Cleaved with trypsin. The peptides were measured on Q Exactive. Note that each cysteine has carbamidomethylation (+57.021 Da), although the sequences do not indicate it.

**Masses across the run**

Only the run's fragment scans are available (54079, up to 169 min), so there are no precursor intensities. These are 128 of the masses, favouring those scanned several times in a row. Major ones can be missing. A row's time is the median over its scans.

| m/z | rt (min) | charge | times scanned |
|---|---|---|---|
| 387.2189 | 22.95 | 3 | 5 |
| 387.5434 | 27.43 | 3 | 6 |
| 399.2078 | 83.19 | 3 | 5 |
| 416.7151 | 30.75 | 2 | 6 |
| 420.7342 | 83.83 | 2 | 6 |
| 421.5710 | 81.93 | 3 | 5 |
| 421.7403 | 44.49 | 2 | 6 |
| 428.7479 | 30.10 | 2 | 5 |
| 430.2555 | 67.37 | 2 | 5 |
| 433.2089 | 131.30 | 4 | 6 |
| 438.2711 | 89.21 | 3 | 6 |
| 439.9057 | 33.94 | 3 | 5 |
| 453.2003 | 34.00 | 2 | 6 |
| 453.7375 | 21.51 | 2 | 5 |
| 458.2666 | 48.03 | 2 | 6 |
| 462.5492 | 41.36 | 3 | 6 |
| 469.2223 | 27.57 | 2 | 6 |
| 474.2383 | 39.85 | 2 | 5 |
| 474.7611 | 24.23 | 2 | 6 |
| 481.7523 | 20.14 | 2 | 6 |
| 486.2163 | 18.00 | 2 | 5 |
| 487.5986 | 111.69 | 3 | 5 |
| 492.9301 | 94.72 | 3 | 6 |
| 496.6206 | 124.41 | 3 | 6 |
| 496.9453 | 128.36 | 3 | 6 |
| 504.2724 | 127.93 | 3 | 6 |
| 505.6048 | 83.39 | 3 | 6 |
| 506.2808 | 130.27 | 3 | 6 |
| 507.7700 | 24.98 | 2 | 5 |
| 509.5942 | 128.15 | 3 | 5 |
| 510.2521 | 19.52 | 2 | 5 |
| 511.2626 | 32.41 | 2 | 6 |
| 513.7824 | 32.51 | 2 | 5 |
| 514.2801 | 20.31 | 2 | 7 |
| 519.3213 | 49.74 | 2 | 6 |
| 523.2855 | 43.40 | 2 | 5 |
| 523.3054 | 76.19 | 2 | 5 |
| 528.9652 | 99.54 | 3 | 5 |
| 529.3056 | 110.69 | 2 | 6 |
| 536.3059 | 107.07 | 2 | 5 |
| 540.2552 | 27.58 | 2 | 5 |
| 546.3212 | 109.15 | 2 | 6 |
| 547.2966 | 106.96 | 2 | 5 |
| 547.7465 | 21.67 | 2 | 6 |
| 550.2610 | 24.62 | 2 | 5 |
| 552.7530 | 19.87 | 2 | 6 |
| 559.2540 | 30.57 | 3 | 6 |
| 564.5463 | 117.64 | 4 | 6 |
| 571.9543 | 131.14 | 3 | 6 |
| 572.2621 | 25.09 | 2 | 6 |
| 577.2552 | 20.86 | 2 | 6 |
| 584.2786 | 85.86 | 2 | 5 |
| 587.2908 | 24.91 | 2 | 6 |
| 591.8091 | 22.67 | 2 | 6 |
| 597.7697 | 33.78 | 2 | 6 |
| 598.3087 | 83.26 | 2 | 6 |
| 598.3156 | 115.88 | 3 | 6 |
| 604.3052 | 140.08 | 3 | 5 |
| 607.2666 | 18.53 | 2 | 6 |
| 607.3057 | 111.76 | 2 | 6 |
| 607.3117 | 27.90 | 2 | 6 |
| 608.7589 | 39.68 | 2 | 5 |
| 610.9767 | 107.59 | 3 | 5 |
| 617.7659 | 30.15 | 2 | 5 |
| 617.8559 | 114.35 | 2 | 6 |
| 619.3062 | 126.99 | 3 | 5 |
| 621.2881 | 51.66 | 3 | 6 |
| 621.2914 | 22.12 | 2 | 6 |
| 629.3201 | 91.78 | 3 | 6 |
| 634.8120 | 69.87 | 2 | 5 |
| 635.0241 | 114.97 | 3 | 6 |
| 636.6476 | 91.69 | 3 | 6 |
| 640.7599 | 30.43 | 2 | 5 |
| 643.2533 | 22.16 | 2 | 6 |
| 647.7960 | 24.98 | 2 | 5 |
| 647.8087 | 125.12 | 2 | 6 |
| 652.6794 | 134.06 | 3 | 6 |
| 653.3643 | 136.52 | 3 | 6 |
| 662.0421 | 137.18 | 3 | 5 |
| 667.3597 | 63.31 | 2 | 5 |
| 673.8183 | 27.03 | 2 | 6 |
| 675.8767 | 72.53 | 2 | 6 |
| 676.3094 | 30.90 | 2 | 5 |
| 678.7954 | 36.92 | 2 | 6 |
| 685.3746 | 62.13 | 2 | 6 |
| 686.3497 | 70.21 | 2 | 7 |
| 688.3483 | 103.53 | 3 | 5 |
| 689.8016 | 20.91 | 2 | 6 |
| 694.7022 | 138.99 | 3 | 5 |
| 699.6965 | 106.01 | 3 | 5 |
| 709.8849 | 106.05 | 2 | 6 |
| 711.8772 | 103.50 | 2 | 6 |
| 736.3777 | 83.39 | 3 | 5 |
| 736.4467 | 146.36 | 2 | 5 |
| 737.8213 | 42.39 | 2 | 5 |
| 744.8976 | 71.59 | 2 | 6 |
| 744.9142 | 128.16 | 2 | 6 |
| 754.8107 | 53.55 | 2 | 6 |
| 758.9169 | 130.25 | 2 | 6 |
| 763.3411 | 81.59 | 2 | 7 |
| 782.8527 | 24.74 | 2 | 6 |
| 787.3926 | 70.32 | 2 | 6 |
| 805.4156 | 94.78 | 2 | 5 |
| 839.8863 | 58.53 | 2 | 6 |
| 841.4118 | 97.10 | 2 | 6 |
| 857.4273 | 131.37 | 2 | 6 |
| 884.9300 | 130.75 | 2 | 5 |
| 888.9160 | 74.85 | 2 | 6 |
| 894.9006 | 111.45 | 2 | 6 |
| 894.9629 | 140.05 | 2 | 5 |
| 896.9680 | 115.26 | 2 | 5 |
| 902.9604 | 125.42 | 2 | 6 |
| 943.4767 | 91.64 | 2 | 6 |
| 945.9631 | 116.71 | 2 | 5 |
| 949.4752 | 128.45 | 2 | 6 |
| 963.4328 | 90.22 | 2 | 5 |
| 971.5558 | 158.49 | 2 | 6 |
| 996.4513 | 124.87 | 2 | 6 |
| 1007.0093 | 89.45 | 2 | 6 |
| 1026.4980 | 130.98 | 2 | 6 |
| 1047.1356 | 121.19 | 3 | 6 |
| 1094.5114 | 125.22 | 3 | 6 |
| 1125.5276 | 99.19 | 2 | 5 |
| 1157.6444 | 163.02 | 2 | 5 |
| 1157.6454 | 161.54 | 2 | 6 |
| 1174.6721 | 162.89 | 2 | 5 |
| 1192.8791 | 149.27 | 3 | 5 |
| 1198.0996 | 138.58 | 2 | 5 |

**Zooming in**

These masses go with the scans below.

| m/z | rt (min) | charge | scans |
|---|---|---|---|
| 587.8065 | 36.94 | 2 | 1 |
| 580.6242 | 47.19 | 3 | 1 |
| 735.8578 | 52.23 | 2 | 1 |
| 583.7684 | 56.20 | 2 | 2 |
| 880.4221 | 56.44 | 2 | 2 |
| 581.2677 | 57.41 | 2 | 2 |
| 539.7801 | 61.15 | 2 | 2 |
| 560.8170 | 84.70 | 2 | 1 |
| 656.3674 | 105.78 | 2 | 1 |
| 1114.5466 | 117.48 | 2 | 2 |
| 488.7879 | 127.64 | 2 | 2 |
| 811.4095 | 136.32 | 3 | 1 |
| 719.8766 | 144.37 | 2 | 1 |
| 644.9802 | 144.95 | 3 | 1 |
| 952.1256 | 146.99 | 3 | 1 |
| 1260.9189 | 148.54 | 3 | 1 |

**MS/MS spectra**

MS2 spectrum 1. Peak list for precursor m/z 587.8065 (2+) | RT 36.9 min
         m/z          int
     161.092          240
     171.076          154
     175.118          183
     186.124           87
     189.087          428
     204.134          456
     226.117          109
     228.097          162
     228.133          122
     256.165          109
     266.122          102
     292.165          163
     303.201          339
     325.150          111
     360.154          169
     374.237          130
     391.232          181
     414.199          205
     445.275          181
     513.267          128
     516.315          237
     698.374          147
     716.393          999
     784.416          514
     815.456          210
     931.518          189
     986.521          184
Match: STGNVEAAAAVGK 99%
Identified fragments: y2 (204.13), y3 (303.20), y4 (374.24), y5 (445.28), y6 (516.32), y8 (716.39), y9 (815.46), y11 (986.52), b2 (189.09), b4 (360.15), y2-H2O (186.12), y8-H2O (698.37), b2-H2O (171.08), b3-H2O (228.10), a2 (161.09), int. AVG (228.13), int. NVEA (414.20)

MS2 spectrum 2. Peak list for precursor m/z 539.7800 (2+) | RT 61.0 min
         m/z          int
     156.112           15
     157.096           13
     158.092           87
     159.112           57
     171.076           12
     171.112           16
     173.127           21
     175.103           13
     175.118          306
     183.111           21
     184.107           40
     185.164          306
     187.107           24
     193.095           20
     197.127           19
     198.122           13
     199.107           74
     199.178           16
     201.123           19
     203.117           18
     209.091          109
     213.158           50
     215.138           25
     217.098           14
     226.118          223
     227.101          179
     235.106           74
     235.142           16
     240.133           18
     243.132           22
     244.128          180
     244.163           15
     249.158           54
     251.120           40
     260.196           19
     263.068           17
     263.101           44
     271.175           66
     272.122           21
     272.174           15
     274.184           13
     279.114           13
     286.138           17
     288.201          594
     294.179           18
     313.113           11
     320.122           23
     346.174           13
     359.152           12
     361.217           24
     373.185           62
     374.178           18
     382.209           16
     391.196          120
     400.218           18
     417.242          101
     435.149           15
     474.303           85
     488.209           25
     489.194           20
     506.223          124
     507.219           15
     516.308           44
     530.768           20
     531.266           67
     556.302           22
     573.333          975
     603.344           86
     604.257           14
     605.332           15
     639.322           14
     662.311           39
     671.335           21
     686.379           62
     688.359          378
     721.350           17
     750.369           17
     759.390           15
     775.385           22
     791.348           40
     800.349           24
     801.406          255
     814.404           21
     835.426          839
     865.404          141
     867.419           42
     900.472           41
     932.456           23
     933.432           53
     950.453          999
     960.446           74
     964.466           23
Match: KDFDGVELR 99%
Identified fragments: y1 (175.12), y2 (288.20), y3 (417.24), y4 (516.31), y5 (573.33), y6 (688.36), y7 (835.43), y8 (950.45), b2 (244.13), b3 (391.20), b4 (506.22), b6 (662.31), b7 (791.35), y1-NH3 (158.09), y2-NH3 (271.18), y3-NH3 (400.22), y5-NH3 (556.30), y6-NH3 (671.34), y8-NH3 (933.43), b2-H2O (226.12), b2-NH3 (227.10), b3-H2O (373.19), b4-H2O (488.21), b4-NH3 (489.19), p-H2O²⁺ (530.77), p-NH3²⁺ (531.27), int. GV (157.10), int. EL-CO (215.14), int. DF-CO (235.11), int. EL (243.13), int. DF (263.10), int. DGV (272.12), int. GVE (286.14), int. FDG (320.12), int. DFDG (435.15)

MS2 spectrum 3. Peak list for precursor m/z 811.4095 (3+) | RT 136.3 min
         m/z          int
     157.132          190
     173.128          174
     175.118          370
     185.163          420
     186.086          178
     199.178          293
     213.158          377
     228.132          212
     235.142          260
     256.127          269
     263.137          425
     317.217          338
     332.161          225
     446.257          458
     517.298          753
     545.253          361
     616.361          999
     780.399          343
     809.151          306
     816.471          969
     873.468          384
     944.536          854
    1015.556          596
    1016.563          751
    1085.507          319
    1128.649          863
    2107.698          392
Match: ANDEAGDGTTTATVLAQSIVAEGLK 90%
Identified fragments: y3 (317.22), y4 (446.26), y5 (517.30), y6 (616.36), y8 (816.47), y9 (944.54), y10 (1015.56), y11 (1128.65), b2 (186.09), int. VL-CO (185.16), int. VL (213.16), y10 13C (1016.56)

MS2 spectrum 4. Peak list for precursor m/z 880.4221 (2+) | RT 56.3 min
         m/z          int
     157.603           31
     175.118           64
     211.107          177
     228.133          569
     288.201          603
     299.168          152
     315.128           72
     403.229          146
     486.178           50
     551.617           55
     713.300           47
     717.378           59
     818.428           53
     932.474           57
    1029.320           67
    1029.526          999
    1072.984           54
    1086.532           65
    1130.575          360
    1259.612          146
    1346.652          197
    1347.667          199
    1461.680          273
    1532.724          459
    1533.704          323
Match: VQADSETPNTTNVDLR 99%
Identified fragments: y1 (175.12), y2 (288.20), y3 (403.23), y6 (717.38), y7 (818.43), y8 (932.47), y9 (1029.53), y10 (1130.58), y11 (1259.61), y12 (1346.65), y13 (1461.68), y14 (1532.72), b2 (228.13), b3 (299.17), b2-NH3 (211.11), b7-H2O (713.30), int. QAD (315.13), y12 13C (1347.67)

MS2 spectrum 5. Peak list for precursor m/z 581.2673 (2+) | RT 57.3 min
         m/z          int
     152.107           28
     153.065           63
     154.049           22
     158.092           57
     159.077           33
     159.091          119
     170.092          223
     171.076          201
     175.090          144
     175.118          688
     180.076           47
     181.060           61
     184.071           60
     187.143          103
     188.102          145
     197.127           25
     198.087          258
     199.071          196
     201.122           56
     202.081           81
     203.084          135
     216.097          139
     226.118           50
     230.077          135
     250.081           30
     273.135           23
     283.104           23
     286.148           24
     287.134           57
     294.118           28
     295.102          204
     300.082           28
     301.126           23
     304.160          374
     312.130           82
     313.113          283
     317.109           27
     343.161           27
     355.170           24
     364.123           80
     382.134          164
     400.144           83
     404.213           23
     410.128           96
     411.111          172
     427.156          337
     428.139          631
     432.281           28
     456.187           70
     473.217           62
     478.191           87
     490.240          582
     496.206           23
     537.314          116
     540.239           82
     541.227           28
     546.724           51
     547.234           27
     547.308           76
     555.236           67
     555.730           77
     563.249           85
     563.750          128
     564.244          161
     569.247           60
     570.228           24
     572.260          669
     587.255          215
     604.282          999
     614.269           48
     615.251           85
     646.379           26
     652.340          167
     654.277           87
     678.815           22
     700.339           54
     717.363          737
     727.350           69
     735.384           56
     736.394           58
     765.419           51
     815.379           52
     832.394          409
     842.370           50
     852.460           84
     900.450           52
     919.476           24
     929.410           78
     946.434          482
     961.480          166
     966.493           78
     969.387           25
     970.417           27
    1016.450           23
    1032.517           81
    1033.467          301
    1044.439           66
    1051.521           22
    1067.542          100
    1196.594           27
Match: QSNDLNWER 99%
Identified fragments: y1 (175.12), y2 (304.16), y3 (490.24), y4 (604.28), y5 (717.36), y6 (832.39), y7 (946.43), y8 (1033.47), b2 (216.10), y1-NH3 (158.09), y2-H2O (286.15), y2-NH3 (287.13), y3-NH3 (473.22), y4-NH3 (587.26), y5-NH3 (700.34), y7-NH3 (929.41), b2-H2O (198.09), b2-NH3 (199.07), b3-H2O (312.13), b3-NH3 (313.11), b4-H2O (427.16), b4-NH3 (428.14), b5-H2O (540.24), b5-NH3 (541.23), b6-H2O (654.28), a2 (188.10), p-H2O²⁺ (572.26), int. SN-H2O (184.07), int. SN (202.08), int. ND (230.08), int. NW-CO (273.14), int. NW (301.13), int. SND (317.11), int. NDL (343.16), imm W (159.09)

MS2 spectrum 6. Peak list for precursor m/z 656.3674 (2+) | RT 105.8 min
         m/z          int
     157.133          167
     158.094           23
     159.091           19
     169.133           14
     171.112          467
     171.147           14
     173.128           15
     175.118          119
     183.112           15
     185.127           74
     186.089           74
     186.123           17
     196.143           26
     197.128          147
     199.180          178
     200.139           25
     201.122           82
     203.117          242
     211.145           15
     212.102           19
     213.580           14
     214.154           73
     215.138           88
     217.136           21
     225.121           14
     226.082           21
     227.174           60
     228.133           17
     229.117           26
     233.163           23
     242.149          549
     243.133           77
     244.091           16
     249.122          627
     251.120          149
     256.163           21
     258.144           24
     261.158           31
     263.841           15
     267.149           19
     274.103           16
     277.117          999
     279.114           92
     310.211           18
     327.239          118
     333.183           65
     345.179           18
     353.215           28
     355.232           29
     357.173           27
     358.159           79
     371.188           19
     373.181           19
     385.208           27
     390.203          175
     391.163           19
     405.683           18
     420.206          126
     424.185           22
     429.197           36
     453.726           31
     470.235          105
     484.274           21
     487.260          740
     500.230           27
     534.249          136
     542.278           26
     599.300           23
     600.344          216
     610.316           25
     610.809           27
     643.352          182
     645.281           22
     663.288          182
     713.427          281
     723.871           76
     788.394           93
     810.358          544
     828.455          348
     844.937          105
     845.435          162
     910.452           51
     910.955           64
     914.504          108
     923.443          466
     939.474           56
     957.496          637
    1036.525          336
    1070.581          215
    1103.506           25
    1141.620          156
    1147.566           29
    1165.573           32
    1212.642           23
Match: VAAIEDLLPNTR 99%
Identified fragments: y1 (175.12), y4 (487.26), y5 (600.34), y6 (713.43), y7 (828.46), y8 (957.50), y9 (1070.58), y10 (1141.62), y11 (1212.64), b2 (171.11), b3 (242.15), b4 (355.23), b5 (484.27), b6 (599.30), y1-NH3 (158.09), y3-NH3 (373.18), y4-NH3 (470.24), a3 (214.15), a4 (327.24), int. AAI (256.16), int. IED (358.16), int. AAIE (385.21), int. AIED (429.20)

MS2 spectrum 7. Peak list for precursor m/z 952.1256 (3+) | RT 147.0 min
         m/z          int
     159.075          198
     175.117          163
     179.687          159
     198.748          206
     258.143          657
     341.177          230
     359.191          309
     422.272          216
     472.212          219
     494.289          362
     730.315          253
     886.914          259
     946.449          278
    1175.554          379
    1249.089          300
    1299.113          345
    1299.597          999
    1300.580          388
Match: TGVTFSDVAGVDEAKEEFEEVVSFLK, carrying a sodium ion in place of a proton (+21.982 Da) at an undetermined site 40%; or none of these 60%
Identified fragments: y4 (494.29), y23²⁺ (1299.11), b2 (159.08), b3 (258.14), b4 (359.19), b7 (730.32), b13 (1300.58), b4-H2O (341.18), p-NH3³⁺ (946.45)

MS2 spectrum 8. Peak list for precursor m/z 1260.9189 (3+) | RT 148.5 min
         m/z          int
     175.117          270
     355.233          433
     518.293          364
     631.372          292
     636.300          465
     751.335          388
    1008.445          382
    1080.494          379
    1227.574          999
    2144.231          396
Match: QLLYIPTGDGSDGVSFLDAADEAAFFAWADGEGFAR isolated at M+1 60%; or none of these 40%
Identified fragments: y1 (175.12), y6 (636.30), y7 (751.34), y9 (1008.45), b3 (355.23), b4 (518.29), b5 (631.37)

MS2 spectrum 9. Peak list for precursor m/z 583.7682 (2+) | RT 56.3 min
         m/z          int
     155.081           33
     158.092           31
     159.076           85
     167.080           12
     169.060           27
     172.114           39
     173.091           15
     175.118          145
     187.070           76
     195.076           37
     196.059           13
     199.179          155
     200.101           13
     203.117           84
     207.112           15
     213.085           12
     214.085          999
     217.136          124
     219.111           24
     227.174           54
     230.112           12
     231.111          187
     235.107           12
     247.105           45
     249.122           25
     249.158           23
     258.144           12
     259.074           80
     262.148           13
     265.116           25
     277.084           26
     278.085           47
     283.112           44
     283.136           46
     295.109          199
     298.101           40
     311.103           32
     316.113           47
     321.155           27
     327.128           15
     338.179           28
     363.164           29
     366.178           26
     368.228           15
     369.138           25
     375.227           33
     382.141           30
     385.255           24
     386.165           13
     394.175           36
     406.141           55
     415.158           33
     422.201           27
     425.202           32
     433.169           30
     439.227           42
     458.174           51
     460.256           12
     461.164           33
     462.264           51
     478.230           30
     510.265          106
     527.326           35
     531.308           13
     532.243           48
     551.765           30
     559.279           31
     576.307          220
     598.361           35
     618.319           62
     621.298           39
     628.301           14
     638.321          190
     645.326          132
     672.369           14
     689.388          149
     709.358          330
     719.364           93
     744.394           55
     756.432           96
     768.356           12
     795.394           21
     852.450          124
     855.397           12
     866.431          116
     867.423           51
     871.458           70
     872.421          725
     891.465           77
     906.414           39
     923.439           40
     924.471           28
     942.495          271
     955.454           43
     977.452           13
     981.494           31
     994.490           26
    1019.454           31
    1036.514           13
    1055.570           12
Match: FM(+15.99)YAQATYR 99%
Identified fragments: y1 (175.12), y2 (338.18), y3 (439.23), y4 (510.27), y5 (638.32), y6 (709.36), y7 (872.42), y8 (1019.45), b2 (295.11), b3 (458.17), y1-NH3 (158.09), y2-NH3 (321.16), y3-NH3 (422.20), y5-NH3 (621.30), y7-NH3 (855.40), y8-CH4SO (955.45), b2-CH4SO (231.11), b3-CH4SO (394.18), p-CH4SO²⁺ (551.77), int. YAQ (363.16), int. M(+15.99)YA (382.14)

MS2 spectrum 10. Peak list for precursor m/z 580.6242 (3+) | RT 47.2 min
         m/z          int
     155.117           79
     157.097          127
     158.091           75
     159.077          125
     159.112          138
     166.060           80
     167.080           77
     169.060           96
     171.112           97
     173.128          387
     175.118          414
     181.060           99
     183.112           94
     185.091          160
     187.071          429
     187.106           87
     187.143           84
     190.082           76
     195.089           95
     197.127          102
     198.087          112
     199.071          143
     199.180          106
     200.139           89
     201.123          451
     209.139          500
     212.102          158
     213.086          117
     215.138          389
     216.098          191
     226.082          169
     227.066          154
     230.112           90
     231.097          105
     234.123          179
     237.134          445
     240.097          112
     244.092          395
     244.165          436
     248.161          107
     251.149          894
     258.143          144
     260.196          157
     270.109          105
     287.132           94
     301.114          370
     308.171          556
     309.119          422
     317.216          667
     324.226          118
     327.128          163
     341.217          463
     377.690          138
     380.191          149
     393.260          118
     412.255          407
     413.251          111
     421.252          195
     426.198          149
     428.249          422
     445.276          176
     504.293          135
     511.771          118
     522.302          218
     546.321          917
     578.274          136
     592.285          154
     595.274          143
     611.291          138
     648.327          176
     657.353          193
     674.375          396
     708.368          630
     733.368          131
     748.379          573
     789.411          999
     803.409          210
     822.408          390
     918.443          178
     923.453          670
Match: LHGLTGENEDQTQGIK 99%
Identified fragments: y2 (260.20), y3 (317.22), y3²⁺ (159.11), y4 (445.28), y5 (546.32), y6 (674.38), y7 (789.41), y8 (918.44), b2 (251.15), b3 (308.17), b4 (421.25), b5 (522.30), b7 (708.37), b8 (822.41), y4-NH3 (428.25), y6-NH3 (657.35), b5-H2O (504.29), a4 (393.26), int. TQG (287.13), int. GEN (301.11)

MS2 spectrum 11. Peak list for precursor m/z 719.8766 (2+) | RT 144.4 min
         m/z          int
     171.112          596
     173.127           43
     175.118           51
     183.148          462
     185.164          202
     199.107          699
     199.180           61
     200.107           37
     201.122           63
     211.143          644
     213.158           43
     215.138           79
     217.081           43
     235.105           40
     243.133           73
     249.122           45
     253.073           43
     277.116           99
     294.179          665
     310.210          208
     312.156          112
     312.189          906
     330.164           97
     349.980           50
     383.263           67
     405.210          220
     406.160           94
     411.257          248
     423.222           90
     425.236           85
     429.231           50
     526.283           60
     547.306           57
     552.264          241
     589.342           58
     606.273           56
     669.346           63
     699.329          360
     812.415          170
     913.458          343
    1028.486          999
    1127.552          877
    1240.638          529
Match: TPLVDTLFEEFK 99%
Identified fragments: y2 (294.18), y3 (423.22), y4 (552.26), y5 (699.33), y6 (812.42), y7 (913.46), y8 (1028.49), y9 (1127.55), y10 (1240.64), y11²⁺ (669.35), b2 (199.11), b3 (312.19), b4 (411.26), b5 (526.28), y3-H2O (405.21), a2 (171.11), a4 (383.26), int. PL-CO (183.15), int. LV-CO (185.16), int. PL (211.14), int. LV (213.16), int. TL (215.14), int. DT (217.08), int. FE-CO (249.12), int. FE (277.12), int. PLV (310.21), int. DTL-H2O (312.16), int. DTL (330.16), int. FEE (406.16), int. PLVD (425.24), int. LVDT (429.23)

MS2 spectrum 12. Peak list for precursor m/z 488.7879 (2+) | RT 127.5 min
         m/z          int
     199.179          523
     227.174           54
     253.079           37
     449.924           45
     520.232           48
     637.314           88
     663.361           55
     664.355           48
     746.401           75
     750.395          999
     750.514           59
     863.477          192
Match: IISLAPEVL, carrying a sodium ion in place of a proton (+21.982 Da) at an undetermined site 90%
Identified fragments: y6 (663.36), y7 (750.40), y8 (863.48), b2 (227.17), b7 (746.40), a2 (199.18)

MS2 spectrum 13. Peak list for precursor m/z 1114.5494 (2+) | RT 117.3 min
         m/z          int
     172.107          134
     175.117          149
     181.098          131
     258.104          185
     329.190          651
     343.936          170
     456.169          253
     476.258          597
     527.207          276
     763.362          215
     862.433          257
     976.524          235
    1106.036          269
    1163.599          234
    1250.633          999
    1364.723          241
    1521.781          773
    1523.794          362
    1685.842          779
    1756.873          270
Match: QASADAYGTISTSIVSAEFPGR 90%
Identified fragments: y1 (175.12), y3 (329.19), y4 (476.26), y7 (763.36), y8 (862.43), y11 (1163.60), y12 (1250.63), y15 (1521.78), b5-NH3 (456.17), b6-NH3 (527.21), a2 (172.11), p-NH3²⁺ (1106.04), int. ADA (258.10)

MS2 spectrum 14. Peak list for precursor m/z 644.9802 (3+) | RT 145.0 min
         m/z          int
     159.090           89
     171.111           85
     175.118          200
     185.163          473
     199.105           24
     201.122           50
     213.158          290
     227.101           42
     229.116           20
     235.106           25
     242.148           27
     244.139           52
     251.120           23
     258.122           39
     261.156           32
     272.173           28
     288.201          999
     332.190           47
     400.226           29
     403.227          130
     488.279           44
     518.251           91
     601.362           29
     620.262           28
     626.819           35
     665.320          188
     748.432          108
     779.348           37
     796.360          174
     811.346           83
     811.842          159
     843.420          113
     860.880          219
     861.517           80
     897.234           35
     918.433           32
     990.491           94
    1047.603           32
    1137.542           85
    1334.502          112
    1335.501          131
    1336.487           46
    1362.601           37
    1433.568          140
Match: VLVGPEPEFFMFDDIR and a sodium ion in place of a proton (+21.982 Da), position not fixed by the fragments 90%
Identified fragments: y1 (175.12), y2 (288.20), y3 (403.23), y4 (518.25), y5 (665.32), y6 (796.36), y13²⁺ (811.35), y14²⁺ (860.88), b2 (213.16), b8 (843.42), b9 (990.49), b10 (1137.54), y4-NH3²⁺ (251.12), a2 (185.16), int. PE-CO (199.11), int. DI-CO (201.12), int. PE (227.10), int. DI (229.12), y13²⁺ 13C (811.84)

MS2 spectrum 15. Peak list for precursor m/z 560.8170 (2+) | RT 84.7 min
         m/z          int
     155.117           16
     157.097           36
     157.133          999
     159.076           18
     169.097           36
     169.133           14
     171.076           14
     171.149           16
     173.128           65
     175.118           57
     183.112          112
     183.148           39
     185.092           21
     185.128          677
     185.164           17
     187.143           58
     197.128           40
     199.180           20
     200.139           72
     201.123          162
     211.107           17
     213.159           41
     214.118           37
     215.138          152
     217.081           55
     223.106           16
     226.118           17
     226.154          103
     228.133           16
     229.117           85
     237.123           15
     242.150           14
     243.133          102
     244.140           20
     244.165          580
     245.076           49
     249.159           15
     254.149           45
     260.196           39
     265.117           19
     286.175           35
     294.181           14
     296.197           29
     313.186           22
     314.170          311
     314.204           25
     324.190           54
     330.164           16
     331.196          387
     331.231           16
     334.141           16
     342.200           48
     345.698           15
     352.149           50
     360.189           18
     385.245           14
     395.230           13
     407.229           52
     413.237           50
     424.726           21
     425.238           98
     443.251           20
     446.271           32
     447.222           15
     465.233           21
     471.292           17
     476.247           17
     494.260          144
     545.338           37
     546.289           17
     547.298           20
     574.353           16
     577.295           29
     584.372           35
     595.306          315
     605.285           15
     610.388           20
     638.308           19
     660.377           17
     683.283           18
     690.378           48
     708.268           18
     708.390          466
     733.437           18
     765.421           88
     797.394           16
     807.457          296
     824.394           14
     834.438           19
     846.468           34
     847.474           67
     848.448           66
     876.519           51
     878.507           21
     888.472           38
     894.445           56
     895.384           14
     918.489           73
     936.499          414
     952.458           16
Match: ALEVLTYSPK 99%
Identified fragments: y2 (244.17), y3 (331.20), y4 (494.26), y5 (595.31), y6 (708.39), y7 (807.46), y8 (936.50), b2 (185.13), b3 (314.17), b4 (413.24), y2-H2O (226.15), y3-H2O (313.19), y4-H2O (476.25), y5-H2O (577.30), y6-H2O (690.38), y8-H2O (918.49), b4-H2O (395.23), a2 (157.13), a3 (286.18), a4 (385.25), int. SP-CO (157.10), int. SP (185.09), int. VL-CO (185.16), int. LT-CO (187.14), int. LT-H2O (197.13), int. EV-CO (201.12), int. EV-H2O (211.11), int. VL (213.16), int. LT (215.14), int. EV (229.12), int. TY-CO (237.12), int. LE (243.13), int. TY (265.12), int. VLT-H2O (296.20), int. VLT (314.20), int. LEV-H2O (324.19), int. TYS-H2O (334.14), int. LEV (342.20), int. TYS (352.15), int. EVLT (443.25), int. LTYS (465.23)

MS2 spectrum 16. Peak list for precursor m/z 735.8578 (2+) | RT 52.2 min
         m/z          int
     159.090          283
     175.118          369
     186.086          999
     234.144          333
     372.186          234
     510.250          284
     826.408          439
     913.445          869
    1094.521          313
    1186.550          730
Match: ANVSWSHTEGNIR 99%
Identified fragments: y1 (175.12), y7 (826.41), y8 (913.45), y10 (1186.55), b2 (186.09), b4 (372.19), imm W (159.09)

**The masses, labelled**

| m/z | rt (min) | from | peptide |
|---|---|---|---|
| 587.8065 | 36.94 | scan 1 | STGNVEAAAAVGK |
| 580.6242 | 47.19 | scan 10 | LHGLTGENEDQTQGIK |
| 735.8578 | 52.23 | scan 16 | ANVSWSHTEGNIR |
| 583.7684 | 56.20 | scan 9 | FM(+15.99)YAQATYR |
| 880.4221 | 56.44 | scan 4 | VQADSETPNTTNVDLR |
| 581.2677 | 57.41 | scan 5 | QSNDLNWER |
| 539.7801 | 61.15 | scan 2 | KDFDGVELR |
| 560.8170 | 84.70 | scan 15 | ALEVLTYSPK |
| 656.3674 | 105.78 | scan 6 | VAAIEDLLPNTR |
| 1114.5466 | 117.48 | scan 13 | QASADAYGTISTSIVSAEFPGR |
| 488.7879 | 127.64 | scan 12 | IISLAPEVL plus a sodium ion in place of a proton (+21.982 Da), site not determined |
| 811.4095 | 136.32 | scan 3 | ANDEAGDGTTTATVLAQSIVAEGLK |
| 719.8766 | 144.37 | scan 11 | TPLVDTLFEEFK |
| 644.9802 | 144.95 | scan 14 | VLVGPEPEFFMFDDIR plus a sodium ion in place of a proton (+21.982 Da), site not determined |
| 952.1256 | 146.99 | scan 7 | TGVTFSDVAGVDEAKEEFEEVVSFLK, carrying a sodium ion in place of a proton (+21.982 Da) at an undetermined site (only a guess) |
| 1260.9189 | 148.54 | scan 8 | QLLYIPTGDGSDGVSFLDAADEAAFFAWADGEGFAR isolated at M+1 (uncertain) |